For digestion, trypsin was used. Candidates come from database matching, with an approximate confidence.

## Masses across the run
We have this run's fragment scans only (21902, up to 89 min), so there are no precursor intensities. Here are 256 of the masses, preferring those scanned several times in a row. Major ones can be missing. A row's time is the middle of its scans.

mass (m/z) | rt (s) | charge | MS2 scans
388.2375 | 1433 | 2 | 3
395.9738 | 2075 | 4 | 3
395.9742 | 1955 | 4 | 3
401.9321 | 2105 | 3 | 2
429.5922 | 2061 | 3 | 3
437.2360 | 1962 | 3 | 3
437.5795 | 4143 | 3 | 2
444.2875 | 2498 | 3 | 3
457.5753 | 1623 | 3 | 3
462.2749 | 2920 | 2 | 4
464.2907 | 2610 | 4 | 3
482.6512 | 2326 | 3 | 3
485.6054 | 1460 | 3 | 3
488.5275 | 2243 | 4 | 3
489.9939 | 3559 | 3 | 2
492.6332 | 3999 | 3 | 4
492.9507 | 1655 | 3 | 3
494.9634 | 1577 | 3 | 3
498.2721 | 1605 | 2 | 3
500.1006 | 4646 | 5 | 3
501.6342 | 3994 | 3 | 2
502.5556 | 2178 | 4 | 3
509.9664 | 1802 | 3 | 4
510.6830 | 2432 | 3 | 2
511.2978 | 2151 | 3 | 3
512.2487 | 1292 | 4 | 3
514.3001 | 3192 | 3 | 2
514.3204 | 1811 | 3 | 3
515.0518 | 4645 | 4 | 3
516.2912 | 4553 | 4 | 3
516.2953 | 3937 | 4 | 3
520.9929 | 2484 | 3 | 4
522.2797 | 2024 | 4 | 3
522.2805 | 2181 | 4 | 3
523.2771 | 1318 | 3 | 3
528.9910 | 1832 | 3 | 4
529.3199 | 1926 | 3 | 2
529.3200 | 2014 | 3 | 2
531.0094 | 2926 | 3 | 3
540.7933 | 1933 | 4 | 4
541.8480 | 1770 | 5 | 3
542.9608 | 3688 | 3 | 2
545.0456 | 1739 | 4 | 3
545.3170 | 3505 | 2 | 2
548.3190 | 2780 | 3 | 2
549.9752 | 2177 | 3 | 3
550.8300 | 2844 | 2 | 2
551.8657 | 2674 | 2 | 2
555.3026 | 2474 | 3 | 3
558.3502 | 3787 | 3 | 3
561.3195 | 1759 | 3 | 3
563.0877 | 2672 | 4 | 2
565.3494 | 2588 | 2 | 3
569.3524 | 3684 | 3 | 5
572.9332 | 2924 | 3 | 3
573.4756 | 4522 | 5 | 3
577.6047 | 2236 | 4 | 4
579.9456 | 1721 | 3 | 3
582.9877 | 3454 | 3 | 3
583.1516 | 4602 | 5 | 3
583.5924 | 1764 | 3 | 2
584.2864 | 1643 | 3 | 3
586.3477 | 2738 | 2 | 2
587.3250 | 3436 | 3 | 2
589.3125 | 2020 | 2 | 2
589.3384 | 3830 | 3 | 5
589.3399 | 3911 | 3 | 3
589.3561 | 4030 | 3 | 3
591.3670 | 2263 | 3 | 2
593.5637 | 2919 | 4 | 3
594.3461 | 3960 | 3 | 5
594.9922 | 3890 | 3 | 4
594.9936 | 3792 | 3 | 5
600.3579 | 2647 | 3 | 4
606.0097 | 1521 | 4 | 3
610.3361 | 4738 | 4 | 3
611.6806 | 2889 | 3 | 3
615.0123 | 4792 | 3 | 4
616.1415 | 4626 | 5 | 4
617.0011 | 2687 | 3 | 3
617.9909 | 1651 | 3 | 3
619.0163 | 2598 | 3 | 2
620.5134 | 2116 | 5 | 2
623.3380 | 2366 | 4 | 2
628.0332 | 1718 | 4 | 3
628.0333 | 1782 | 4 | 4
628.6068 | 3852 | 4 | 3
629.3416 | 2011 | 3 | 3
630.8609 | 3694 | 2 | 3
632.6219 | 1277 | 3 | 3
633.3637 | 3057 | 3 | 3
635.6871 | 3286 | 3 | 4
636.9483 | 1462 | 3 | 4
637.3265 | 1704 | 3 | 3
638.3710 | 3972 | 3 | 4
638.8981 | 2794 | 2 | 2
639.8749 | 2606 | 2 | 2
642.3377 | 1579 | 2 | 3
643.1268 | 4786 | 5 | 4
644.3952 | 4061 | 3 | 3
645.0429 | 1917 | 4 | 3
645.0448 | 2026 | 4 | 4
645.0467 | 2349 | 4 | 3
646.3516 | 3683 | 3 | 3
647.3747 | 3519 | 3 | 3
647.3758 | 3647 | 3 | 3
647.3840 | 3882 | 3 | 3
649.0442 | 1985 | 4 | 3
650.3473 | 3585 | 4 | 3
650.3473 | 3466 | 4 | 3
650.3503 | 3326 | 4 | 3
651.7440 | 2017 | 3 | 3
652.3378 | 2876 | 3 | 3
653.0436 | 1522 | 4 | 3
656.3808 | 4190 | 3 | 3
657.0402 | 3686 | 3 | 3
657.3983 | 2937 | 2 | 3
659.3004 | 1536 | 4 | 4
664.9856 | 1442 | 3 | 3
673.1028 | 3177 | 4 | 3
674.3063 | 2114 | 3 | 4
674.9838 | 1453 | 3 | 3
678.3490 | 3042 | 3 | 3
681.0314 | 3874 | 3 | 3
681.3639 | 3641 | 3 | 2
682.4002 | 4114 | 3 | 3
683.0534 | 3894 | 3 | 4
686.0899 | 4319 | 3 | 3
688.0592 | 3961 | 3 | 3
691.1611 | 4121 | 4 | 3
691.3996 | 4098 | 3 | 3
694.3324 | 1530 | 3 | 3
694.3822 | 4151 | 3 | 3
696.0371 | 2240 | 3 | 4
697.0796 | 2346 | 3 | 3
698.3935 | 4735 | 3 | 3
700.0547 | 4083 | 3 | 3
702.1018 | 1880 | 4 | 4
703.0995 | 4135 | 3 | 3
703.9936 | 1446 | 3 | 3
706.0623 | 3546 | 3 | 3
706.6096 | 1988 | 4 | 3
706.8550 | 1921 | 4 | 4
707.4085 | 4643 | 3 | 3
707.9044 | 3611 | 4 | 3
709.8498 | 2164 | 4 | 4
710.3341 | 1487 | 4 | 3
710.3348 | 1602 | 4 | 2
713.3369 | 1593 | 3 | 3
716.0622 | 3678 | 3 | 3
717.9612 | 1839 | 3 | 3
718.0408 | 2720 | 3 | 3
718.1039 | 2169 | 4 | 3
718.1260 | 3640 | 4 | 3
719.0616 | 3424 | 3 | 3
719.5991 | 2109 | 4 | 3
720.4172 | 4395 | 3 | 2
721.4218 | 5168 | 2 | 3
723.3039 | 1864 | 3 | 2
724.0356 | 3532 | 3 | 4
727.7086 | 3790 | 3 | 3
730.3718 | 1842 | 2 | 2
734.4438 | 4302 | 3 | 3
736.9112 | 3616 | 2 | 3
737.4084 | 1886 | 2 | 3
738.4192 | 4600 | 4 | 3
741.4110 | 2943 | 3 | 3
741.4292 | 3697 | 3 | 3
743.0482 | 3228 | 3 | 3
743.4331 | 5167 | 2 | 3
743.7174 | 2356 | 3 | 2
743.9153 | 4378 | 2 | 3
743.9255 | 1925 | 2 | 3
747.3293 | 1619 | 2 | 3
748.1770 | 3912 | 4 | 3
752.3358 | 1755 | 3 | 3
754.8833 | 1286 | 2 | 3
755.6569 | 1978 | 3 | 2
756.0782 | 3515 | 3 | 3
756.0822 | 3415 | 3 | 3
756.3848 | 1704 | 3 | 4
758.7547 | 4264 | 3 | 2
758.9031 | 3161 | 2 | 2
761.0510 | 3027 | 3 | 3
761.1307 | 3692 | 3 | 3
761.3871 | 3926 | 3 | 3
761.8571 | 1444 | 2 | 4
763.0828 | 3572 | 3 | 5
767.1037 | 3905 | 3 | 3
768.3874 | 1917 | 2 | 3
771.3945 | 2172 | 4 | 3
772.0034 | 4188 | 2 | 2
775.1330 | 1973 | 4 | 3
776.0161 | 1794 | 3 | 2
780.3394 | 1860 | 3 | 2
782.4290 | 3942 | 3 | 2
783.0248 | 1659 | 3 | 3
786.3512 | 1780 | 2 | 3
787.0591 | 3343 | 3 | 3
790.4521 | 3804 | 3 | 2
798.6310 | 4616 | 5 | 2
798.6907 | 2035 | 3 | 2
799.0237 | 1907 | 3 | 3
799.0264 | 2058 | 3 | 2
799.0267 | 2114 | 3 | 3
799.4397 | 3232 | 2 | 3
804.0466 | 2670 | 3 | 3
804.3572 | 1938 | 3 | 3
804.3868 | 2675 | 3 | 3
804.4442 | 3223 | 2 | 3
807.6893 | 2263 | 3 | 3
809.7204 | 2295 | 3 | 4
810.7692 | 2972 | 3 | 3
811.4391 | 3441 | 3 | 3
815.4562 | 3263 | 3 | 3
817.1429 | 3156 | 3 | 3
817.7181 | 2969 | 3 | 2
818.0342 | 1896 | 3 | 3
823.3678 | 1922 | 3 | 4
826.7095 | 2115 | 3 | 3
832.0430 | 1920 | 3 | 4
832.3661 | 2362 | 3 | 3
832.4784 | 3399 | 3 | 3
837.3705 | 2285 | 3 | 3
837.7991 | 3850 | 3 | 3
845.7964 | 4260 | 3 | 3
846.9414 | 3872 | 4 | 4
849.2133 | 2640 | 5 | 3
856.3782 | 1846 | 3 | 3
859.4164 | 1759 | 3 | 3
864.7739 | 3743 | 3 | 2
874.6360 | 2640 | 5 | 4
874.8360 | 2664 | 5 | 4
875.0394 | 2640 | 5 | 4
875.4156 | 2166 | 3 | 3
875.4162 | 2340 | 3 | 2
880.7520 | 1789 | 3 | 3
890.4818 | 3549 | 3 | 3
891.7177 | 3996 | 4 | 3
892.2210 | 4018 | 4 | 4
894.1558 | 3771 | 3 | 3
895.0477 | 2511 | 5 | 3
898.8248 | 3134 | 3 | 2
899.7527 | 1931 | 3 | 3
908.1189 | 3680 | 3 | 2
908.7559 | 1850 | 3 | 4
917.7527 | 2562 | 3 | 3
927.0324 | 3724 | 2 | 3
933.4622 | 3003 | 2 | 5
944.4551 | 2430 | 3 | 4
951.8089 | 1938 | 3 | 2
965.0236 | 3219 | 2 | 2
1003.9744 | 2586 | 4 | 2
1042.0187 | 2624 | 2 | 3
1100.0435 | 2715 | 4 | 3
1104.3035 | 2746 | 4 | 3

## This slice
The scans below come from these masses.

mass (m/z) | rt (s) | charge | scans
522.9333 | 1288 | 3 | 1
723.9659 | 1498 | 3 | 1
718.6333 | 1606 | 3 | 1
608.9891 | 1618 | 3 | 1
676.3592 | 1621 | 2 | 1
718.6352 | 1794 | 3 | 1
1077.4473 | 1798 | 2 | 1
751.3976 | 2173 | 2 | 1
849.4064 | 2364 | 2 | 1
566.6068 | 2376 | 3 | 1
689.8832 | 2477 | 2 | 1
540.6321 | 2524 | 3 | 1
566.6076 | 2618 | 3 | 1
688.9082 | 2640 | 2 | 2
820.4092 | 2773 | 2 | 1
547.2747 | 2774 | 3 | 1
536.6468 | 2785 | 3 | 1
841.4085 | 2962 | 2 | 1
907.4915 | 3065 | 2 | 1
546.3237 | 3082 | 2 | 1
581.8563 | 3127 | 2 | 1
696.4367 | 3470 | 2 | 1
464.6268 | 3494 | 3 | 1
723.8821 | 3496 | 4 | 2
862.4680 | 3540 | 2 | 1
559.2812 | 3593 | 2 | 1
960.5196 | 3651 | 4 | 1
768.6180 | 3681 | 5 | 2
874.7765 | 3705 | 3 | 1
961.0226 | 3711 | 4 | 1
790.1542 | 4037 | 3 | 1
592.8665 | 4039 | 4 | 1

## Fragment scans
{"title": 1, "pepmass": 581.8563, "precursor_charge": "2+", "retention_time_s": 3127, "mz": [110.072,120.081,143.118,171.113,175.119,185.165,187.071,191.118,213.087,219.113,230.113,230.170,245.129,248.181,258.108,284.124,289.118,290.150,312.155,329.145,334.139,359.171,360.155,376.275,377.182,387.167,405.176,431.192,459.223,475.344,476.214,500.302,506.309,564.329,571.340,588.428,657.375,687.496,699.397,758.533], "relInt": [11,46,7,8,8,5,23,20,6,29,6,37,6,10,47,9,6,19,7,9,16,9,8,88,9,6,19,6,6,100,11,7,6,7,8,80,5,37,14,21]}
Identified fragments:
376.275,y(1) +K(tmt)
475.344,y(2) +V
588.428,y(3) +I
687.496,y(4) +V
758.533,y(5) +A
187.071,b(2) +AD
258.108,b(3) +A
405.176,b(4) +F
476.214,b(5) +A
387.167,b(4)-18
230.113,a(3)
377.182,a(4)
143.118,int AV-28
171.113,int AV
191.118,int AF-28
219.113,int AF
290.150,int AFA
334.139,int DAF
120.081,immonium F
230.170,cleaved tag
Shortlist:
- ADAFAVIVK(tmt) | confident

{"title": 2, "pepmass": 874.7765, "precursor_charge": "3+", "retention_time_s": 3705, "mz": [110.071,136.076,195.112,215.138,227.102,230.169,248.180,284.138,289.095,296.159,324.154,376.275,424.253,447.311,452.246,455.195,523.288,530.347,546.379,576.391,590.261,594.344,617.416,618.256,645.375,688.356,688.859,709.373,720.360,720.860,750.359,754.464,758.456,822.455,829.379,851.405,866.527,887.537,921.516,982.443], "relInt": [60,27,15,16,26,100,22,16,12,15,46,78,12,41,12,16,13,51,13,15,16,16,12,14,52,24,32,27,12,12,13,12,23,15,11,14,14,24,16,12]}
Identified fragments: -
Shortlist: not identified

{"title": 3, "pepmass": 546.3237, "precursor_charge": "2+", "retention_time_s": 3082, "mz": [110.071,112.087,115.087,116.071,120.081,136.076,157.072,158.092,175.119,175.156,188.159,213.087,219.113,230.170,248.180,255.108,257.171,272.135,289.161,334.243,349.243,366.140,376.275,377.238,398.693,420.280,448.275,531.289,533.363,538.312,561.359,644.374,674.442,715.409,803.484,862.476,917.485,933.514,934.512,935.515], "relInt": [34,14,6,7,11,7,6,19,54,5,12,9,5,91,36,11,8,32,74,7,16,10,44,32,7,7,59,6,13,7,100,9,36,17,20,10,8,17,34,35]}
Identified fragments:
175.119,y(1) +R
289.161,y(2) +N
531.289,y(4) +IE
644.374,y(5) +L
715.409,y(6) +A
377.238,b(1) +(tmt)-F
448.275,b(2) +A
561.359,b(3) +L
674.442,b(4) +I
803.484,b(5) +E
158.092,y(1)-17
272.135,y(2)-17
349.243,a(1)
420.280,a(2)
533.363,a(3)
112.087,immonium R-17
120.081,immonium F
230.170,cleaved tag
Shortlist:
- (tmt)-FALIENR | confident

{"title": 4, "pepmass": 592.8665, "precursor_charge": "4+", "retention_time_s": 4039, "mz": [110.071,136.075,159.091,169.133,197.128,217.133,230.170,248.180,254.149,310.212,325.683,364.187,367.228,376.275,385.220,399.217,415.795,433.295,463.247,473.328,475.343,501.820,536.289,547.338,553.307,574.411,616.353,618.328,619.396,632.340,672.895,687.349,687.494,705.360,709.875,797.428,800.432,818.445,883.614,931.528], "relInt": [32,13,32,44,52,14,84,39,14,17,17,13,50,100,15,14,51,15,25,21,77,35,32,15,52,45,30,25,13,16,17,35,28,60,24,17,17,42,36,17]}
Identified fragments:
376.275,y(1) +K(tmt)
475.343,y(2) +V
574.411,y(3) +V
687.494,y(4) +I
883.614,y(6) +PV
618.328,b(4)
705.360,b(5) +S
818.445,b(6) +I
931.528,b(7) +L
687.349,b(5)-18
800.432,b(6)-18
254.149,int GPV
310.212,int PVI
230.170,cleaved tag
Shortlist:
- (tmt)-TSAESILTTGPVVPVIVVK(tmt) | confident

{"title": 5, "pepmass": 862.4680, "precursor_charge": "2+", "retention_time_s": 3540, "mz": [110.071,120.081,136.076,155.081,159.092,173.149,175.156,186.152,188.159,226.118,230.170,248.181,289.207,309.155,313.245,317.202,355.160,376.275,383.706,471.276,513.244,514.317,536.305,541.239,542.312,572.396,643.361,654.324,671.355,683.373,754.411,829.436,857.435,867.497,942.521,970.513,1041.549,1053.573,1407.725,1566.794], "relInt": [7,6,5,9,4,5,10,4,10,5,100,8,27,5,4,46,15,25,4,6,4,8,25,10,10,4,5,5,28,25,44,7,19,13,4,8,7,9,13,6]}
Identified fragments:
376.275,y(1) +K(tmt)
536.305,y(2) +C(cam)
683.373,y(3) +F
754.411,y(4) +A
867.497,y(5) +I
1053.573,y(6) +W
1407.725,y(10)
317.202,b(1) +(tmt)-S
471.276,b(3) +PG
542.312,b(4) +A
671.355,b(5) +E
857.435,b(6) +W
970.513,b(7) +I
1041.549,b(8) +A
289.207,a(1)
514.317,a(4)
643.361,a(5)
829.436,a(6)
942.521,a(7)
155.081,int PG
226.118,int PGA
355.160,int PGAE
541.239,int PGAEW
654.324,int PGAEWI
120.081,immonium F
159.092,immonium W
230.170,cleaved tag
Shortlist:
- (tmt)-SPGAEWIAFC(cam)K(tmt) | confident

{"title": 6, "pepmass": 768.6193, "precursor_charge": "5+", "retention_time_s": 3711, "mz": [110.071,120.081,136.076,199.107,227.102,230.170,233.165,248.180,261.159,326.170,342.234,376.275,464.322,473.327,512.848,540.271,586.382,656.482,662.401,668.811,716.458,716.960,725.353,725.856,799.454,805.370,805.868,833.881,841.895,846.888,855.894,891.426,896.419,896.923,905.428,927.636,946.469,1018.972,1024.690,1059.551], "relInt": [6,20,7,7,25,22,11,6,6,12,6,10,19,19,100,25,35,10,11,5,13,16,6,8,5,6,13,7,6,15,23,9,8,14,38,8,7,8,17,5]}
Identified fragments:
376.275,y(1) +K(tmt)
473.327,y(2) +P
927.636,y(4) +PK(tmt)
464.322,y(4)^2+
1024.690,y(5) +P
512.848,y(5)^2+
342.234,y(5)^3+
586.382,y(6)^2+ +F
716.458,y(8)^2+ +FI
540.271,b(5)^2+
668.811,b(7)^2+ +PC(cam)
725.353,b(8)^2+ +I
805.370,b(9)^2+ +C(cam)
855.894,b(10)^2+ +T
905.428,b(11)^2+ +V
846.888,b(10)-18^2+
896.419,b(11)-18^2+
199.107,int PE-28
227.102,int PE
233.165,int FI-28
261.159,int FI
326.170,int VPE
120.081,immonium F
230.170,cleaved tag
716.960,y(8)^2+ iso1
725.856,b(8)^2+ iso1
896.923,b(11)-18^2+ iso1
Shortlist:
- (tmt)-DC(cam)GC(cam)K(tmt)PC(cam)IC(cam)TVPEVSSVFIFPPK(tmt)PK(tmt) | confident

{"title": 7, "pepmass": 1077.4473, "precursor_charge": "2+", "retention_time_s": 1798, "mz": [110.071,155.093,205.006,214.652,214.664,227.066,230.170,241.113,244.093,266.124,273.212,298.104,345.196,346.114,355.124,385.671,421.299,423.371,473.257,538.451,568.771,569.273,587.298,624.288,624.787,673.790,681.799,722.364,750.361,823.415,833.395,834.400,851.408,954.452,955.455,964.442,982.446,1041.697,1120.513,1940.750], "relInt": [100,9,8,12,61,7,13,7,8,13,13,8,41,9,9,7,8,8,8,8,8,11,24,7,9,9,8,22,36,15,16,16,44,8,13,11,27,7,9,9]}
Identified fragments:
345.196,b(1) +(tmt)-D
473.257,b(2) +Q
587.298,b(4) +GG
750.361,b(5) +Y
851.408,b(6) +T
982.446,b(7) +M
624.288,b(9)^2+ +HQ
681.799,b(10)^2+ +D
244.093,y(3)-18
833.395,b(6)-18
964.442,b(7)-18
722.364,a(5)
823.415,a(6)
954.452,a(7)
266.124,int HQ
110.071,immonium H
230.170,cleaved tag
624.787,b(9)^2+ iso1
834.400,b(6)-18 iso1
Shortlist:
- (tmt)-DQGGYTMHQDQEGDTDAG | probable

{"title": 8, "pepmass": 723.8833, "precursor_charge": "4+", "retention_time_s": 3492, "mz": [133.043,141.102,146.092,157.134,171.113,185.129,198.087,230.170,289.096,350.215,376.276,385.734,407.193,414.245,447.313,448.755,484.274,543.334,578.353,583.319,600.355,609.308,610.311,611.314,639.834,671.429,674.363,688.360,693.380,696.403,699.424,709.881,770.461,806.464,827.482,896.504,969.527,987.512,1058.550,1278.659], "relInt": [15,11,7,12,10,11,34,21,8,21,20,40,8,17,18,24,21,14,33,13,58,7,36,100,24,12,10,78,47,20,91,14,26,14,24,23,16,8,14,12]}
Identified fragments:
376.276,y(1) +K(tmt)
987.512,b(7)
1058.550,b(8) +A
611.314,b(4)-18
230.170,cleaved tag
Shortlist:
- (tmt)-GMPNINMALLLAYSDLYFGSDK(tmt) selected as M+1 | unlikely

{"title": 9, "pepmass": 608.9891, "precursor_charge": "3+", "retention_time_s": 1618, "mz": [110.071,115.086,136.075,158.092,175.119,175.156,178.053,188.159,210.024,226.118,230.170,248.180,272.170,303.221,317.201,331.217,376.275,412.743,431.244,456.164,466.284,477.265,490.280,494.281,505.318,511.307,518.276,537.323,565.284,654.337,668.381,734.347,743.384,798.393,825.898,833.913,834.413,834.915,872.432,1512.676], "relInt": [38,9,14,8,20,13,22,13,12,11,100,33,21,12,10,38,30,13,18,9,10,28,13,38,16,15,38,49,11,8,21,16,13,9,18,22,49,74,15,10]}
Identified fragments:
376.275,y(1) +K(tmt)
505.318,y(2) +E
668.381,y(3) +Y
412.743,y(4)^2+ +R
477.265,y(5)^2+ +E
654.337,y(8)^2+ +PQE
317.201,b(1) +(tmt)-S
431.244,b(2) +N
518.276,b(3) +S
743.384,b(5) +PQ
872.432,b(6) +E
490.280,a(3)
136.075,immonium Y
230.170,cleaved tag
Shortlist:
- (tmt)-SNSPQEERYEK(tmt) | confident

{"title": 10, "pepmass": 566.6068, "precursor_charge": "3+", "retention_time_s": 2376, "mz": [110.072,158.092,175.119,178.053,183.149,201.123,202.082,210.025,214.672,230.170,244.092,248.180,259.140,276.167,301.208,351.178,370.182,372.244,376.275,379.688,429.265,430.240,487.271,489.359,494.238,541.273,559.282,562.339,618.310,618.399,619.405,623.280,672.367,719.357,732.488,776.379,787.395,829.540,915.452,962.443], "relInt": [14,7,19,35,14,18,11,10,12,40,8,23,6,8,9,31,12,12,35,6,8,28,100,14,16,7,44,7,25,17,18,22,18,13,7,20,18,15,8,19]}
Identified fragments:
175.119,y(1) +R
276.167,y(2) +T
494.238,y(4) +AM(ox)
623.280,y(5) +E
301.208,b(1) +(tmt)-A
372.244,b(2) +A
487.271,b(3) +D
618.310,b(4) +M
719.357,b(5) +T
776.379,b(6) +G
962.443,b(8) +AD
158.092,y(1)-17
259.140,y(2)-17
430.240,y(4)-64
559.282,y(5)-64
672.367,y(6)-64
787.395,y(7)-64
915.452,y(9)-64
244.092,int GAD
230.170,cleaved tag
Shortlist:
- (tmt)-AADMTGADIEAM(ox)TR | confident

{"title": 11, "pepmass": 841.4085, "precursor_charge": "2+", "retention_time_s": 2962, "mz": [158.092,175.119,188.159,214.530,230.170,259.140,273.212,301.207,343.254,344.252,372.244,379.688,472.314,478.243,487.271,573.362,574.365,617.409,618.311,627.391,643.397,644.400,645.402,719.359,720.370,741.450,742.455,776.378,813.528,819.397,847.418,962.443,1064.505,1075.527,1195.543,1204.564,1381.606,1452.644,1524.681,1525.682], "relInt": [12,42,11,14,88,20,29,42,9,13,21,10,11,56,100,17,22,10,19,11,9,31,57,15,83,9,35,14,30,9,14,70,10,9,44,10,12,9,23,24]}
Compared with scan 10, the neutral mass is about 16.00 Da lighter. Shared peaks include that scan's b(1), b(2), b(3), b(4), b(5), b(6), b(8) and y(1). Shifted by that mass: that scan's y(4) to 478.243.
Identified fragments:
175.119,y(1) +R
478.243,y(4) +AMT
720.370,y(6) +IE
1064.505,y(10)
1195.543,y(11) +M
1381.606,y(13) +AD
301.207,b(1) +(tmt)-A
372.244,b(2) +A
487.271,b(3) +D
618.311,b(4) +M
719.359,b(5) +T
776.378,b(6) +G
847.418,b(7) +A
962.443,b(8) +D
1075.527,b(9) +I
1204.564,b(10) +E
158.092,y(1)-17
259.140,y(2)-17
273.212,a(1)
344.252,a(2)
230.170,cleaved tag
Shortlist:
- (tmt)-AADMTGADIEAMTR | confident

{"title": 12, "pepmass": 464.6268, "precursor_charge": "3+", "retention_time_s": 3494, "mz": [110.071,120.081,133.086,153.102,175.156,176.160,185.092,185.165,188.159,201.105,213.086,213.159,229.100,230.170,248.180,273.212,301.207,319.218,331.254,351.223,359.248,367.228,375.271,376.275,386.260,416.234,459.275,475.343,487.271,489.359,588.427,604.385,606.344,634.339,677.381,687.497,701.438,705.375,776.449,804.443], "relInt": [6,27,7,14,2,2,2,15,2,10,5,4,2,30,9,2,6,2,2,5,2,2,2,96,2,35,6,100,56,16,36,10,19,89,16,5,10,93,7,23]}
Relative to scan 1, this peptide measures about 229.16 Da heavier. Shared peaks include scan 1's y(1), y(2), y(3) and y(4). Shifted by that mass: that scan's b(2) to 416.234, b(3) to 487.271, b(4) to 634.339, b(5) to 705.375.
Identified fragments:
376.275,y(1) +K(tmt)
475.343,y(2) +V
588.427,y(3) +I
687.497,y(4) +V
301.207,b(1) +(tmt)-A
416.234,b(2) +D
487.271,b(3) +A
634.339,b(4) +F
705.375,b(5) +A
804.443,b(6) +V
359.248,y(1)-17
273.212,a(1)
459.275,a(3)
606.344,a(4)
677.381,a(5)
776.449,a(6)
185.165,int VI-28
213.159,int VI
120.081,immonium F
230.170,cleaved tag
Shortlist:
- (tmt)-ADAFAVIVK(tmt) | confident

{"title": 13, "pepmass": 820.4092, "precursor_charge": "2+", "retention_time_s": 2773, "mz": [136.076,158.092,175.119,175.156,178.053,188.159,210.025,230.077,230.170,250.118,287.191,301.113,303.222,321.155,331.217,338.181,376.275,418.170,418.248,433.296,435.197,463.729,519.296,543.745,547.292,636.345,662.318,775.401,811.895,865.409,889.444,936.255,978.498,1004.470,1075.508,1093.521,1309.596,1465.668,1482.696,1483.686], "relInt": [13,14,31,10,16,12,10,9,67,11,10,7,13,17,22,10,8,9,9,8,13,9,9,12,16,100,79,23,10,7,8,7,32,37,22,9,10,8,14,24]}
Identified fragments:
175.119,y(1) +R
338.181,y(2) +Y
636.345,y(5) +ALN
865.409,y(7) +ND
978.498,y(8) +I
1093.521,y(9) +D
1309.596,y(11) +SE
331.217,b(1) +(tmt)-T
418.248,b(2) +S
547.292,b(3) +E
662.318,b(4) +D
775.401,b(5) +I
889.444,b(6) +N
1004.470,b(7) +D
1075.508,b(8) +A
158.092,y(1)-17
321.155,y(2)-17
435.197,y(3)-17
303.222,a(1)
519.296,a(3)
811.895,p-17^2+
230.077,int ND
301.113,int NDA
136.076,immonium Y
230.170,cleaved tag
Shortlist:
- (tmt)-TSEDINDALNYR | confident

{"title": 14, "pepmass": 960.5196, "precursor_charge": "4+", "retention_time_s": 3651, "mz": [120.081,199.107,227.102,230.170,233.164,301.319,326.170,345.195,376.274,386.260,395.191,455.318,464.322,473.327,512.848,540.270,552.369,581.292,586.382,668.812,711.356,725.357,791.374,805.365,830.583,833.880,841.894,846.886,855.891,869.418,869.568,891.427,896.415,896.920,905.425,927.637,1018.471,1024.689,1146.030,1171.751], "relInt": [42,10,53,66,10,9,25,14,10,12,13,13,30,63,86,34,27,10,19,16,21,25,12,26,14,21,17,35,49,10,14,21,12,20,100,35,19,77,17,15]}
Same neutral mass as scan 6, in a different charge state. The peaks in common include that scan's b(11)^2+, y(1), y(2), y(4), y(4)^2+, y(5), y(5)^2+ and y(6)^2+.
Identified fragments:
376.274,y(1) +K(tmt)
473.327,y(2) +P
830.583,y(3) +K(tmt)
927.637,y(4) +P
464.322,y(4)^2+
1024.689,y(5) +P
512.848,y(5)^2+
1171.751,y(6) +F
586.382,y(6)^2+
345.195,b(1) +(tmt)-D
540.270,b(5)^2+
668.812,b(7)^2+ +PC(cam)
725.357,b(8)^2+ +I
805.365,b(9)^2+ +C(cam)
855.891,b(10)^2+ +T
905.425,b(11)^2+ +V
1018.471,b(13)^2+ +PE
455.318,y(2)-18
846.886,b(10)-18^2+
896.415,b(11)-18^2+
896.920,b(11)-17^2+
1146.030,b(16)-18^2+
199.107,int PE-28
227.102,int PE
326.170,int VPE
552.369,int PPK(tmt)
120.081,immonium F
230.170,cleaved tag
Shortlist:
- (tmt)-DC(cam)GC(cam)K(tmt)PC(cam)IC(cam)TVPEVSSVFIFPPK(tmt)PK(tmt) | confident

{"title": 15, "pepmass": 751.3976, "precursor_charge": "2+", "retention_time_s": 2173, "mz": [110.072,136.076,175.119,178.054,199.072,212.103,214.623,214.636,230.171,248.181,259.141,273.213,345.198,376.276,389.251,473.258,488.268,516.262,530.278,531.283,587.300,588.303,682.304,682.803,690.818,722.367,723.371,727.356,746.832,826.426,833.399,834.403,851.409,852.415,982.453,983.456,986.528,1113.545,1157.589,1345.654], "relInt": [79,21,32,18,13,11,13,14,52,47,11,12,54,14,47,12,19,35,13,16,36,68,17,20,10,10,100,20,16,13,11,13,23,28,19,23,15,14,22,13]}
Identified fragments:
175.119,y(1) +R
389.251,y(3) +IT
986.528,y(9)
1157.589,y(11) +GN
345.198,b(1) +(tmt)-D
516.262,b(3) +GN
727.356,b(5) +PN
826.426,b(6) +V
1113.545,b(9) +TAD
259.141,y(2)-17
488.268,a(3)
230.171,cleaved tag
Shortlist:
- (tmt)-DGNPNVTADITR | confident

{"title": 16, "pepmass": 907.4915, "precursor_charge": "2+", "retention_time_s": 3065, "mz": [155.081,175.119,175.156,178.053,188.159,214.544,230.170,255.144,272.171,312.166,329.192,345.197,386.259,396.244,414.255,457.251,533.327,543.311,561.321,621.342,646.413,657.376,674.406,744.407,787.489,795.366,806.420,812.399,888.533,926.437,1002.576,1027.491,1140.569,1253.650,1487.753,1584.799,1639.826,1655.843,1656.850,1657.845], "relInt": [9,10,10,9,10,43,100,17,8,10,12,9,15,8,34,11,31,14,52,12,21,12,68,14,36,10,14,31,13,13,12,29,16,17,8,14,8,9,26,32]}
Identified fragments:
175.119,y(1) +R
272.171,y(2) +P
329.192,y(3) +G
457.251,y(4) +Q
812.399,y(8)
926.437,y(9) +N
1027.491,y(10) +T
1140.569,y(11) +I
1253.650,y(12) +L
1487.753,y(14) +SF
414.255,b(2) +(tmt)-PS
561.321,b(3) +F
674.406,b(4) +L
787.489,b(5) +I
888.533,b(6) +T
1002.576,b(7) +N
255.144,y(2)-17
312.166,y(3)-17
795.366,y(8)-17
396.244,b(2)-18
543.311,b(3)-18
386.259,a(2)
533.327,a(3)
646.413,a(4)
155.081,int PG
230.170,cleaved tag
Shortlist:
- (tmt)-PSFLITNPGSNQGPR | confident

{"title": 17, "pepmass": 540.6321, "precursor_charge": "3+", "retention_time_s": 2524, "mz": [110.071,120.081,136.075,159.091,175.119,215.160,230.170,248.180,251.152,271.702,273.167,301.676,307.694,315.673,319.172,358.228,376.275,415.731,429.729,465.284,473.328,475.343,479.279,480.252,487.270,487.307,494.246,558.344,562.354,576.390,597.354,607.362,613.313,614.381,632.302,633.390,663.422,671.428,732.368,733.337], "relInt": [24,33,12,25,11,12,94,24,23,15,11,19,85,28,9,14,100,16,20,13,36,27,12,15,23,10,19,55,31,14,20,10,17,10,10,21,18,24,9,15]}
Identified fragments:
376.275,y(1) +K(tmt)
562.354,y(2) +W
633.390,y(3) +A
251.152,b(2)^2+ +(tmt)-RD
315.673,b(3)^2+ +E
429.729,b(5)^2+ +VE
494.246,b(6)^2+ +E
273.167,y(2)-17^2+
613.313,b(3)-17
159.091,immonium W
230.170,cleaved tag
Shortlist:
- (tmt)-RDEVEEAWK(tmt) | confident

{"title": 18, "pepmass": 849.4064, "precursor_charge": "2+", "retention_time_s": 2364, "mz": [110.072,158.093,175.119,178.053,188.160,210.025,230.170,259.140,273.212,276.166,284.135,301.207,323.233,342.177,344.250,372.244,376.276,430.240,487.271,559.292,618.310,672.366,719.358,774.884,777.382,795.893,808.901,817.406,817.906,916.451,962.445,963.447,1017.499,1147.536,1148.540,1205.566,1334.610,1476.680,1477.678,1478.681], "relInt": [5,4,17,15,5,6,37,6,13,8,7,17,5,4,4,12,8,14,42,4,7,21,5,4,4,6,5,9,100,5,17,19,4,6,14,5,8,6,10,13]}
Same neutral mass as scan 10, in a different charge state and at about the same time. Shared peaks include that scan's b(1), b(2), b(3), b(4), b(5), b(8), y(1) and y(2).
Identified fragments:
175.119,y(1) +R
276.166,y(2) +T
301.207,b(1) +(tmt)-A
372.244,b(2) +A
487.271,b(3) +D
618.310,b(4) +M
719.358,b(5) +T
962.445,b(8) +GAD
158.093,y(1)-17
259.140,y(2)-17
430.240,y(4)-64
672.366,y(6)-64
1147.536,y(11)-64
273.212,a(1)
344.250,a(2)
817.406,p-64^2+
230.170,cleaved tag
963.447,b(8) iso1
Shortlist:
- (tmt)-AADMTGADIEAM(ox)TR | confident

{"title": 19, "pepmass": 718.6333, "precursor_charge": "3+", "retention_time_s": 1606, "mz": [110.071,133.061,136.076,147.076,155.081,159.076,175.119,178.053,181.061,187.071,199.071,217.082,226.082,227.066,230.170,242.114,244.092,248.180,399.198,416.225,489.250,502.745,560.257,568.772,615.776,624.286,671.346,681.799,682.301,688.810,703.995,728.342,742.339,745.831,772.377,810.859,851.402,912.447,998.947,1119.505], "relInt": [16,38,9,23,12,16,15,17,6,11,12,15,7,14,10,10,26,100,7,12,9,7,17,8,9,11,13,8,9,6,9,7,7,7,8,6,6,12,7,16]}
Same neutral mass as scan 7, in a different charge state, but 3 min earlier. Recurring here: scan 7's b(6), b(9)^2+ and b(10)^2+.
Identified fragments:
147.076,y(2) +AG
851.402,b(6)
1119.505,b(8) +MH
560.257,b(8)^2+
624.286,b(9)^2+ +Q
681.799,b(10)^2+ +D
745.831,b(11)^2+ +Q
244.092,y(3)-18
615.776,b(9)-17^2+
110.071,immonium H
136.076,immonium Y
230.170,cleaved tag
682.301,b(10)^2+ iso1
Shortlist:
- (tmt)-DQGGYTMHQDQEGDTDAG | likely

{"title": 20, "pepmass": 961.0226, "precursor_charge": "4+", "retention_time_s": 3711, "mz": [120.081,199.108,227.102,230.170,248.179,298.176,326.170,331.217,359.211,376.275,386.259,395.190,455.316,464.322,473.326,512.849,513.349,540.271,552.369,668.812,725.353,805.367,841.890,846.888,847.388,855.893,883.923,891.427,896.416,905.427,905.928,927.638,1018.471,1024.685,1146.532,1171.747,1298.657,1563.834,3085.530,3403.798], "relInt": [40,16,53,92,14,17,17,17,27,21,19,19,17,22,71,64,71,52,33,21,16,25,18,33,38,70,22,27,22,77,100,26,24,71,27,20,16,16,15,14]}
Identified fragments:
376.275,y(1) +K(tmt)
473.326,y(2) +P
927.638,y(4) +PK(tmt)
464.322,y(4)^2+
1024.685,y(5) +P
512.849,y(5)^2+
1171.747,y(6) +F
540.271,b(5)^2+
668.812,b(7)^2+ +PC(cam)
725.353,b(8)^2+ +I
805.367,b(9)^2+ +C(cam)
855.893,b(10)^2+ +T
905.427,b(11)^2+ +V
1018.471,b(13)^2+ +PE
455.316,y(2)-18
846.888,b(10)-18^2+
847.388,b(10)-17^2+
896.416,b(11)-18^2+
1146.532,b(16)-17^2+
199.108,int PE-28
227.102,int PE
298.176,int TVP
326.170,int VPE
552.369,int PPK(tmt)
120.081,immonium F
230.170,cleaved tag
513.349,y(5)^2+ iso1
905.928,b(11)^2+ iso1
Shortlist:
- (tmt)-DC(cam)GC(cam)K(tmt)PC(cam)IC(cam)TVPEVSSVFIFPPK(tmt)PK(tmt) selected as M+2 | confident

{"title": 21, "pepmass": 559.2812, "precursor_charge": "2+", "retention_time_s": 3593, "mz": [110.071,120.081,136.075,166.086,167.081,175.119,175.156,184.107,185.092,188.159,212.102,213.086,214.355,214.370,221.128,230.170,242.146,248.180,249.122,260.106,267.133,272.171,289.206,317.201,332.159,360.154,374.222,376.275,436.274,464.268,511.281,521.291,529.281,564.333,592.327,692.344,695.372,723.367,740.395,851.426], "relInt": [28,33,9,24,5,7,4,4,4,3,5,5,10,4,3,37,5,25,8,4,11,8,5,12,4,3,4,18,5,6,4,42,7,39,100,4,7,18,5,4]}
Identified fragments:
166.086,y(1) +F
267.133,y(2) +T
317.201,b(1) +(tmt)-S
464.268,b(2) +F
521.291,b(3) +G
592.327,b(4) +A
723.367,b(5) +M
851.426,b(6) +Q
249.122,y(2)-18
289.206,a(1)
436.274,a(2)
564.333,a(4)
695.372,a(5)
260.106,int MQ
120.081,immonium F
230.170,cleaved tag
Shortlist:
- (tmt)-SFGAMQTF | confident

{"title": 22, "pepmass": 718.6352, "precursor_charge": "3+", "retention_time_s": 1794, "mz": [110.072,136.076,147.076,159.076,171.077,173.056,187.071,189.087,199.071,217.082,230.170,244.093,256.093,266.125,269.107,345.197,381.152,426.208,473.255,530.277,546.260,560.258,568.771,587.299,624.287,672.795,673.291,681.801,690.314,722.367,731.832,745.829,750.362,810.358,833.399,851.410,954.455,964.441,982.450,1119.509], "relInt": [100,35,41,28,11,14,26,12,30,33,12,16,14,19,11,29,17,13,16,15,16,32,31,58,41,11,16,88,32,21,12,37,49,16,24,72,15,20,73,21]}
The same neutral mass as scan 7, at another charge and at about the same time. Shared peaks include that scan's b(1), b(2), b(4), b(5), b(6), b(7), b(9)^2+ and b(10)^2+.
Identified fragments:
147.076,y(2) +AG
345.197,b(1) +(tmt)-D
473.255,b(2) +Q
530.277,b(3) +G
587.299,b(4) +G
750.362,b(5) +Y
851.410,b(6) +T
982.450,b(7) +M
1119.509,b(8) +H
560.258,b(8)^2+
624.287,b(9)^2+ +Q
681.801,b(10)^2+ +D
745.829,b(11)^2+ +Q
810.358,b(12)^2+ +E
244.093,y(3)-18
833.399,b(6)-18
964.441,b(7)-18
672.795,b(10)-18^2+
673.291,b(10)-17^2+
722.367,a(5)
954.455,a(7)
159.076,int EG-28
173.056,int GD
187.071,int EG
189.087,int DT-28
199.071,int DT-18
217.082,int DT
266.125,int HQ
269.107,int MH
381.152,int HQD
110.072,immonium H
136.076,immonium Y
230.170,cleaved tag
Shortlist:
- (tmt)-DQGGYTMHQDQEGDTDAG | confident

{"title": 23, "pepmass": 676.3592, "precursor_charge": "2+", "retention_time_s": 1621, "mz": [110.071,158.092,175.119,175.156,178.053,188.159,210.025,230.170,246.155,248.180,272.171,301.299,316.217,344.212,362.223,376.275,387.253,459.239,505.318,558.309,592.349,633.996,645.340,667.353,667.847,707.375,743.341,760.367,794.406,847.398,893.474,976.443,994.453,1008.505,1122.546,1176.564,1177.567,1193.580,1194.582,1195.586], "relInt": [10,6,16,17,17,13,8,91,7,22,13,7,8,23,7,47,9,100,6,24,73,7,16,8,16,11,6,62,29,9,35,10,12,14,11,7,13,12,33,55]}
Identified fragments:
376.275,y(1) +K(tmt)
505.318,y(2) +E
592.349,y(3) +S
707.375,y(4) +D
794.406,y(5) +S
893.474,y(6) +V
1008.505,y(7) +D
344.212,b(1) +(tmt)-N
459.239,b(2) +D
558.309,b(3) +V
645.340,b(4) +S
760.367,b(5) +D
847.398,b(6) +S
976.443,b(7) +E
743.341,b(5)-17
316.217,a(1)
667.353,p-18^2+
667.847,p-17^2+
230.170,cleaved tag
Shortlist:
- (tmt)-NDVSDSEK(tmt) | confident

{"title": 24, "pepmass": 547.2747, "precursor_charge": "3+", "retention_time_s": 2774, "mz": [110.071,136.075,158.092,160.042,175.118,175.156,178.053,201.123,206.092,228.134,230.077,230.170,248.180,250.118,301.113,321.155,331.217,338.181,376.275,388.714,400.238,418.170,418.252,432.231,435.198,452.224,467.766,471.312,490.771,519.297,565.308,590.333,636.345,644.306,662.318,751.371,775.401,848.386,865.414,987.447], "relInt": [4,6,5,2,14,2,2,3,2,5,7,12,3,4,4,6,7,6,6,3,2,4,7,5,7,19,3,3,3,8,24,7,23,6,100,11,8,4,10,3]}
The same neutral mass as scan 13, at another charge and at about the same time. The peaks in common include scan 13's b(1), b(2), b(4), b(5), y(1), y(2), y(5) and y(7).
Identified fragments:
175.118,y(1) +R
338.181,y(2) +Y
452.224,y(3) +N
565.308,y(4) +L
636.345,y(5) +A
751.371,y(6) +D
865.414,y(7) +N
331.217,b(1) +(tmt)-T
418.252,b(2) +S
662.318,b(4) +ED
775.401,b(5) +I
158.092,y(1)-17
321.155,y(2)-17
435.198,y(3)-17
848.386,y(7)-17
400.238,b(2)-18
644.306,b(4)-18
987.447,b(7)-17
519.297,a(3)
228.134,int IN
230.077,int ND
301.113,int NDA
136.075,immonium Y
230.170,cleaved tag
Shortlist:
- (tmt)-TSEDINDALNYR | confident

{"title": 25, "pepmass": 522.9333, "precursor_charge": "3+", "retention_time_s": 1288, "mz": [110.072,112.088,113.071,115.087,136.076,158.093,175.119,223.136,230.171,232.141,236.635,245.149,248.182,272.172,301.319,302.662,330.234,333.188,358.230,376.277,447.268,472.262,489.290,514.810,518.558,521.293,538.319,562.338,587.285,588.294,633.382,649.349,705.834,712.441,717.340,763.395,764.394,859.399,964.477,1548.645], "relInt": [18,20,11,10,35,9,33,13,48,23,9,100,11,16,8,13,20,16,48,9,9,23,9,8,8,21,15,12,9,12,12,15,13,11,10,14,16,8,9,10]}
Identified fragments:
175.119,y(1) +R
232.141,y(2) +G
489.290,y(4) +TR
245.149,y(4)^2+
302.662,y(5)^2+ +D
358.230,b(1) +(tmt)-Q
521.293,b(2) +Y
649.349,b(3) +Q
763.395,b(4) +N
158.093,y(1)-17
472.262,y(4)-17
236.635,y(4)-17^2+
587.285,y(5)-17
330.234,a(1)
112.088,immonium R-17
136.076,immonium Y
230.171,cleaved tag
Shortlist:
- (tmt)-QYQNAEDTRGR | confident

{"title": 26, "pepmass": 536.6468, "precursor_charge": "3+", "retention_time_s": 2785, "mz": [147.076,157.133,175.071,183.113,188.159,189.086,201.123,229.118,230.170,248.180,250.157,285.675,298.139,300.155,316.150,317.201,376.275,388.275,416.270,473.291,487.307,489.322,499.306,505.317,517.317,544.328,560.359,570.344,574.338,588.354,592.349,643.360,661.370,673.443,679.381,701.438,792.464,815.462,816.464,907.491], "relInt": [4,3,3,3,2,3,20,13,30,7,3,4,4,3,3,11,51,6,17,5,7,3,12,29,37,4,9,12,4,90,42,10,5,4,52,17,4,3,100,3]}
Identified fragments:
376.275,y(1) +K(tmt)
505.317,y(2) +E
592.349,y(3) +S
679.381,y(4) +S
792.464,y(5) +I
907.491,y(6) +D
317.201,b(1) +(tmt)-S
416.270,b(2) +V
517.317,b(3) +T
588.354,b(4) +A
701.438,b(5) +I
816.464,b(6) +D
487.307,y(2)-18
574.338,y(3)-18
661.370,y(4)-18
499.306,b(3)-18
570.344,b(4)-18
388.275,a(2)
489.322,a(3)
560.359,a(4)
673.443,a(5)
147.076,int SS-28
175.071,int SS
183.113,int VT-18
201.123,int VT
229.118,int ID
298.139,int DIS-18
300.155,int AID
316.150,int DIS
230.170,cleaved tag
Shortlist:
- (tmt)-SVTAIDISSEK(tmt) | confident

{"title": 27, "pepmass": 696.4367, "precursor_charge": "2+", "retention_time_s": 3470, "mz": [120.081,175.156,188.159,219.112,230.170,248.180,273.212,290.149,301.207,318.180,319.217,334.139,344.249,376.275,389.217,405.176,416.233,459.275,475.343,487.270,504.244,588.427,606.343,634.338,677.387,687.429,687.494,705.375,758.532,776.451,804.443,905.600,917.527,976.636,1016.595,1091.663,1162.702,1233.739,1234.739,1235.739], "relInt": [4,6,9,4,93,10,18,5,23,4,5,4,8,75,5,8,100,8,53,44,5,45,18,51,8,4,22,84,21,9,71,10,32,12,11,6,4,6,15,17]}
The same neutral mass as scan 12, at another charge and at about the same time. Shared peaks include scan 12's b(3), b(4), b(5), b(6), y(1), y(2), y(3) and y(4).
Identified fragments:
376.275,y(1) +K(tmt)
475.343,y(2) +V
588.427,y(3) +I
687.494,y(4) +V
344.249,y(4)^2+
758.532,y(5) +A
905.600,y(6) +F
976.636,y(7) +A
1091.663,y(8) +D
301.207,b(1) +(tmt)-A
416.233,b(2) +D
487.270,b(3) +A
634.338,b(4) +F
705.375,b(5) +A
804.443,b(6) +V
917.527,b(7) +I
1016.595,b(8) +V
273.212,a(1)
459.275,a(3)
606.343,a(4)
776.451,a(6)
687.429,p-18^2+
219.112,int AF
290.149,int AFA
318.180,int FAV
334.139,int DAF
389.217,int AFAV
405.176,int DAFA
120.081,immonium F
230.170,cleaved tag
Shortlist:
- (tmt)-ADAFAVIVK(tmt) | confident

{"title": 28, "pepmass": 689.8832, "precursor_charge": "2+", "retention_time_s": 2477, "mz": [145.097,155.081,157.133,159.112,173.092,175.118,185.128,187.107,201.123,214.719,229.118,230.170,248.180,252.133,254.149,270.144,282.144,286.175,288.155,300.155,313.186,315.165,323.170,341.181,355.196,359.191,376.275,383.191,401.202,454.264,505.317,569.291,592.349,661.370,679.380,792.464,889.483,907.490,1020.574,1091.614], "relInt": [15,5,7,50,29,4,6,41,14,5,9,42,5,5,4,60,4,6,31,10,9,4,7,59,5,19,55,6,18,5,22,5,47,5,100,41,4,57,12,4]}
Against scan 26, this peptide measures about 229.17 Da lighter. Shared peaks include scan 26's y(1), y(2), y(3), y(4), y(5) and y(6). Shifted by that mass: that scan's b(2) to 187.107, b(3) to 288.155, b(4) to 359.191.
Identified fragments:
376.275,y(1) +K(tmt)
505.317,y(2) +E
592.349,y(3) +S
679.380,y(4) +S
792.464,y(5) +I
907.490,y(6) +D
1020.574,y(7) +I
1091.614,y(8) +A
187.107,b(2) +SV
288.155,b(3) +T
359.191,b(4) +A
661.370,y(4)-18
889.483,y(6)-18
270.144,b(3)-18
341.181,b(4)-18
454.264,b(5)-18
569.291,b(6)-18
159.112,a(2)
145.097,int TA-28
155.081,int TA-18
157.133,int AI-28
173.092,int TA
185.128,int AI
201.123,int VT
229.118,int ID
286.175,int TAI
300.155,int AID
401.202,int TAID
230.170,cleaved tag
Shortlist:
- SVTAIDISSEK(tmt) | confident

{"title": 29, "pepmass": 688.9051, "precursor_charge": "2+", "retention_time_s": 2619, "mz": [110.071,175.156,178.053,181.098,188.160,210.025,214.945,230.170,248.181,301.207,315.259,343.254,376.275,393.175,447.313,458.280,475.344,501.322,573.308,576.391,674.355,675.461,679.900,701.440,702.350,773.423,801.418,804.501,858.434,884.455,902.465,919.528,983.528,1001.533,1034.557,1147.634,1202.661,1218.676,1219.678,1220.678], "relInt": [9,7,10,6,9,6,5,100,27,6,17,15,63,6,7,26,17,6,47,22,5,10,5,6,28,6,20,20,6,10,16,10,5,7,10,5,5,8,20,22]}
Identified fragments:
376.275,y(1) +K(tmt)
475.344,y(2) +V
576.391,y(3) +T
675.461,y(4) +V
804.501,y(5) +E
919.528,y(6) +D
1034.557,y(7) +D
343.254,b(1) +(tmt)-I
458.280,b(2) +D
573.308,b(3) +D
702.350,b(4) +E
801.418,b(5) +V
902.465,b(6) +T
1001.533,b(7) +V
884.455,b(6)-18
983.528,b(7)-18
315.259,a(1)
674.355,a(4)
773.423,a(5)
679.900,p-18^2+
230.170,cleaved tag
Shortlist:
- (tmt)-IDDEVTVK(tmt) | confident

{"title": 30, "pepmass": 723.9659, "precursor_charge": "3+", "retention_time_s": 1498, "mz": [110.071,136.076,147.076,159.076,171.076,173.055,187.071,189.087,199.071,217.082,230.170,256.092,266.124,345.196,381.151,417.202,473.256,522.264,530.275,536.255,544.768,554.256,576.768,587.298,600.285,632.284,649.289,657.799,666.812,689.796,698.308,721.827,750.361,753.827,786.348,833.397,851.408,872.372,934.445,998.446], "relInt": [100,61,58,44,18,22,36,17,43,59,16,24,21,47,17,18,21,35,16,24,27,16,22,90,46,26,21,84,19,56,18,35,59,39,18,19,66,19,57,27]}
Relative to scan 22, the neutral mass is about 15.99 Da heavier. The peaks in common include that scan's b(1), b(2), b(3), b(4), b(5), b(6) and y(2). Shifted by that mass, divided by the ion's charge: that scan's b(7) to 998.446, b(9)^2+ to 632.284, b(10)^2+ to 689.796, b(11)^2+ to 753.827.
Identified fragments:
147.076,y(2) +AG
345.196,b(1) +(tmt)-D
473.256,b(2) +Q
530.275,b(3) +G
587.298,b(4) +G
750.361,b(5) +Y
851.408,b(6) +T
998.446,b(7) +M(ox)
632.284,b(9)^2+ +HQ
689.796,b(10)^2+ +D
753.827,b(11)^2+ +Q
833.397,b(6)-18
934.445,b(7)-64
159.076,int EG-28
173.055,int GD
187.071,int EG
189.087,int DT-28
199.071,int DT-18
217.082,int DT
266.124,int HQ
381.151,int HQD
110.071,immonium H
136.076,immonium Y
230.170,cleaved tag
Shortlist:
- (tmt)-DQGGYTM(ox)HQDQEGDTDAG | confident

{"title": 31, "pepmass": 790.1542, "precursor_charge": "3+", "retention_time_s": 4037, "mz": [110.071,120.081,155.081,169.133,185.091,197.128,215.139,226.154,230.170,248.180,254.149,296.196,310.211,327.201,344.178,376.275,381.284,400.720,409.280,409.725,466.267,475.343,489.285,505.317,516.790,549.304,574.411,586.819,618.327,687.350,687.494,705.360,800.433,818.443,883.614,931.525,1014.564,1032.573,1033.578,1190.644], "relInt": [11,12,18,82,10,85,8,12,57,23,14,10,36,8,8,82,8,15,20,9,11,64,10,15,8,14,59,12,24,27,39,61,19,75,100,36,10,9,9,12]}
The same neutral mass as scan 4, at another charge and at about the same time. The peaks in common include scan 4's b(5), b(6), b(7), y(1), y(2), y(3), y(4) and y(6).
Identified fragments:
376.275,y(1) +K(tmt)
475.343,y(2) +V
574.411,y(3) +V
687.494,y(4) +I
883.614,y(6) +PV
489.285,b(3) +(tmt)-TSA
618.327,b(4) +E
705.360,b(5) +S
818.443,b(6) +I
931.525,b(7) +L
1032.573,b(8) +T
1190.644,b(10) +TG
687.350,b(5)-18
800.433,b(6)-18
1014.564,b(8)-18
155.081,int GP
169.133,int PV-28
197.128,int PV
215.139,int LT
254.149,int GPV
296.196,int PVV
310.211,int PVI
409.280,int VPVI
230.170,cleaved tag
1033.578,b(8) iso1
Shortlist:
- (tmt)-TSAESILTTGPVVPVIVVK(tmt) | confident

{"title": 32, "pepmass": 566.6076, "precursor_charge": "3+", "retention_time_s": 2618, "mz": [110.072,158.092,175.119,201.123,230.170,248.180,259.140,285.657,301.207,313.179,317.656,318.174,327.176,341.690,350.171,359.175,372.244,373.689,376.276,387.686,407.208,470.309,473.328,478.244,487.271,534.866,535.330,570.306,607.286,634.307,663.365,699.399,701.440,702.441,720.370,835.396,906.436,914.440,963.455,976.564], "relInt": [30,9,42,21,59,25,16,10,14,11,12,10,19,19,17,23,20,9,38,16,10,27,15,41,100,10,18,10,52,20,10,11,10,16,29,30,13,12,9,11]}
The same precursor as scan 10, but 4 min later. A modification may sit on another residue here, which would move the fragments between the two sites. The peaks in common include that scan's b(1), b(2), b(3) and y(1).
Identified fragments:
175.119,y(1) +R
407.208,y(3) +MT
478.244,y(4) +A
607.286,y(5) +E
720.370,y(6) +I
835.396,y(7) +D
906.436,y(8) +A
963.455,y(9) +G
301.207,b(1) +(tmt)-A
372.244,b(2) +A
487.271,b(3) +D
634.307,b(4) +M(ox)
158.092,y(1)-17
259.140,y(2)-17
570.306,b(4)-64
914.440,b(8)-64
230.170,cleaved tag
Shortlist:
- (tmt)-AADM(ox)TGADIEAMTR | confident

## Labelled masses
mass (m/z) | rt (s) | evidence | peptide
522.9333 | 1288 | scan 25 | (tmt)-QYQNAEDTRGR
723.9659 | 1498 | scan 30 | (tmt)-DQGGYTM(ox)HQDQEGDTDAG
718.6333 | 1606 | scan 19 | (tmt)-DQGGYTMHQDQEGDTDAG (uncertain)
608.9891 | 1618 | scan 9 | (tmt)-SNSPQEERYEK(tmt)
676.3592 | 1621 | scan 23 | (tmt)-NDVSDSEK(tmt)
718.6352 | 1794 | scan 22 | (tmt)-DQGGYTMHQDQEGDTDAG
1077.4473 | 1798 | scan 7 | (tmt)-DQGGYTMHQDQEGDTDAG
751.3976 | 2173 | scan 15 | (tmt)-DGNPNVTADITR
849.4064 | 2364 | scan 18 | (tmt)-AADMTGADIEAM(ox)TR
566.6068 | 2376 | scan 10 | (tmt)-AADMTGADIEAM(ox)TR
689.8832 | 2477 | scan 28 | SVTAIDISSEK(tmt)
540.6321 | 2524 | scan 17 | (tmt)-RDEVEEAWK(tmt)
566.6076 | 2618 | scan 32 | (tmt)-AADM(ox)TGADIEAMTR
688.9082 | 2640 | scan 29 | (tmt)-IDDEVTVK(tmt)
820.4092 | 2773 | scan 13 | (tmt)-TSEDINDALNYR
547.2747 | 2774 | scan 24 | (tmt)-TSEDINDALNYR
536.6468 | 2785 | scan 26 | (tmt)-SVTAIDISSEK(tmt)
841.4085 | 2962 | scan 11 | (tmt)-AADMTGADIEAMTR
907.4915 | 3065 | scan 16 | (tmt)-PSFLITNPGSNQGPR
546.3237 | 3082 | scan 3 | (tmt)-FALIENR
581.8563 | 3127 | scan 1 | ADAFAVIVK(tmt)
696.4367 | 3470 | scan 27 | (tmt)-ADAFAVIVK(tmt)
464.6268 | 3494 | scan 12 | (tmt)-ADAFAVIVK(tmt)
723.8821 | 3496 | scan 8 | (tmt)-GMPNINMALLLAYSDLYFGSDK(tmt) selected as M+1 (only a guess)
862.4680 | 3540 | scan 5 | (tmt)-SPGAEWIAFC(cam)K(tmt)
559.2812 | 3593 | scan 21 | (tmt)-SFGAMQTF
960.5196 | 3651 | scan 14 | (tmt)-DC(cam)GC(cam)K(tmt)PC(cam)IC(cam)TVPEVSSVFIFPPK(tmt)PK(tmt)
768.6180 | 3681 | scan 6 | (tmt)-DC(cam)GC(cam)K(tmt)PC(cam)IC(cam)TVPEVSSVFIFPPK(tmt)PK(tmt)
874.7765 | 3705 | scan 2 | unlabelled
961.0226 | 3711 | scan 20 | (tmt)-DC(cam)GC(cam)K(tmt)PC(cam)IC(cam)TVPEVSSVFIFPPK(tmt)PK(tmt) selected as M+2
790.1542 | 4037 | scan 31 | (tmt)-TSAESILTTGPVVPVIVVK(tmt)
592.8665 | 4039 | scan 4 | (tmt)-TSAESILTTGPVVPVIVVK(tmt)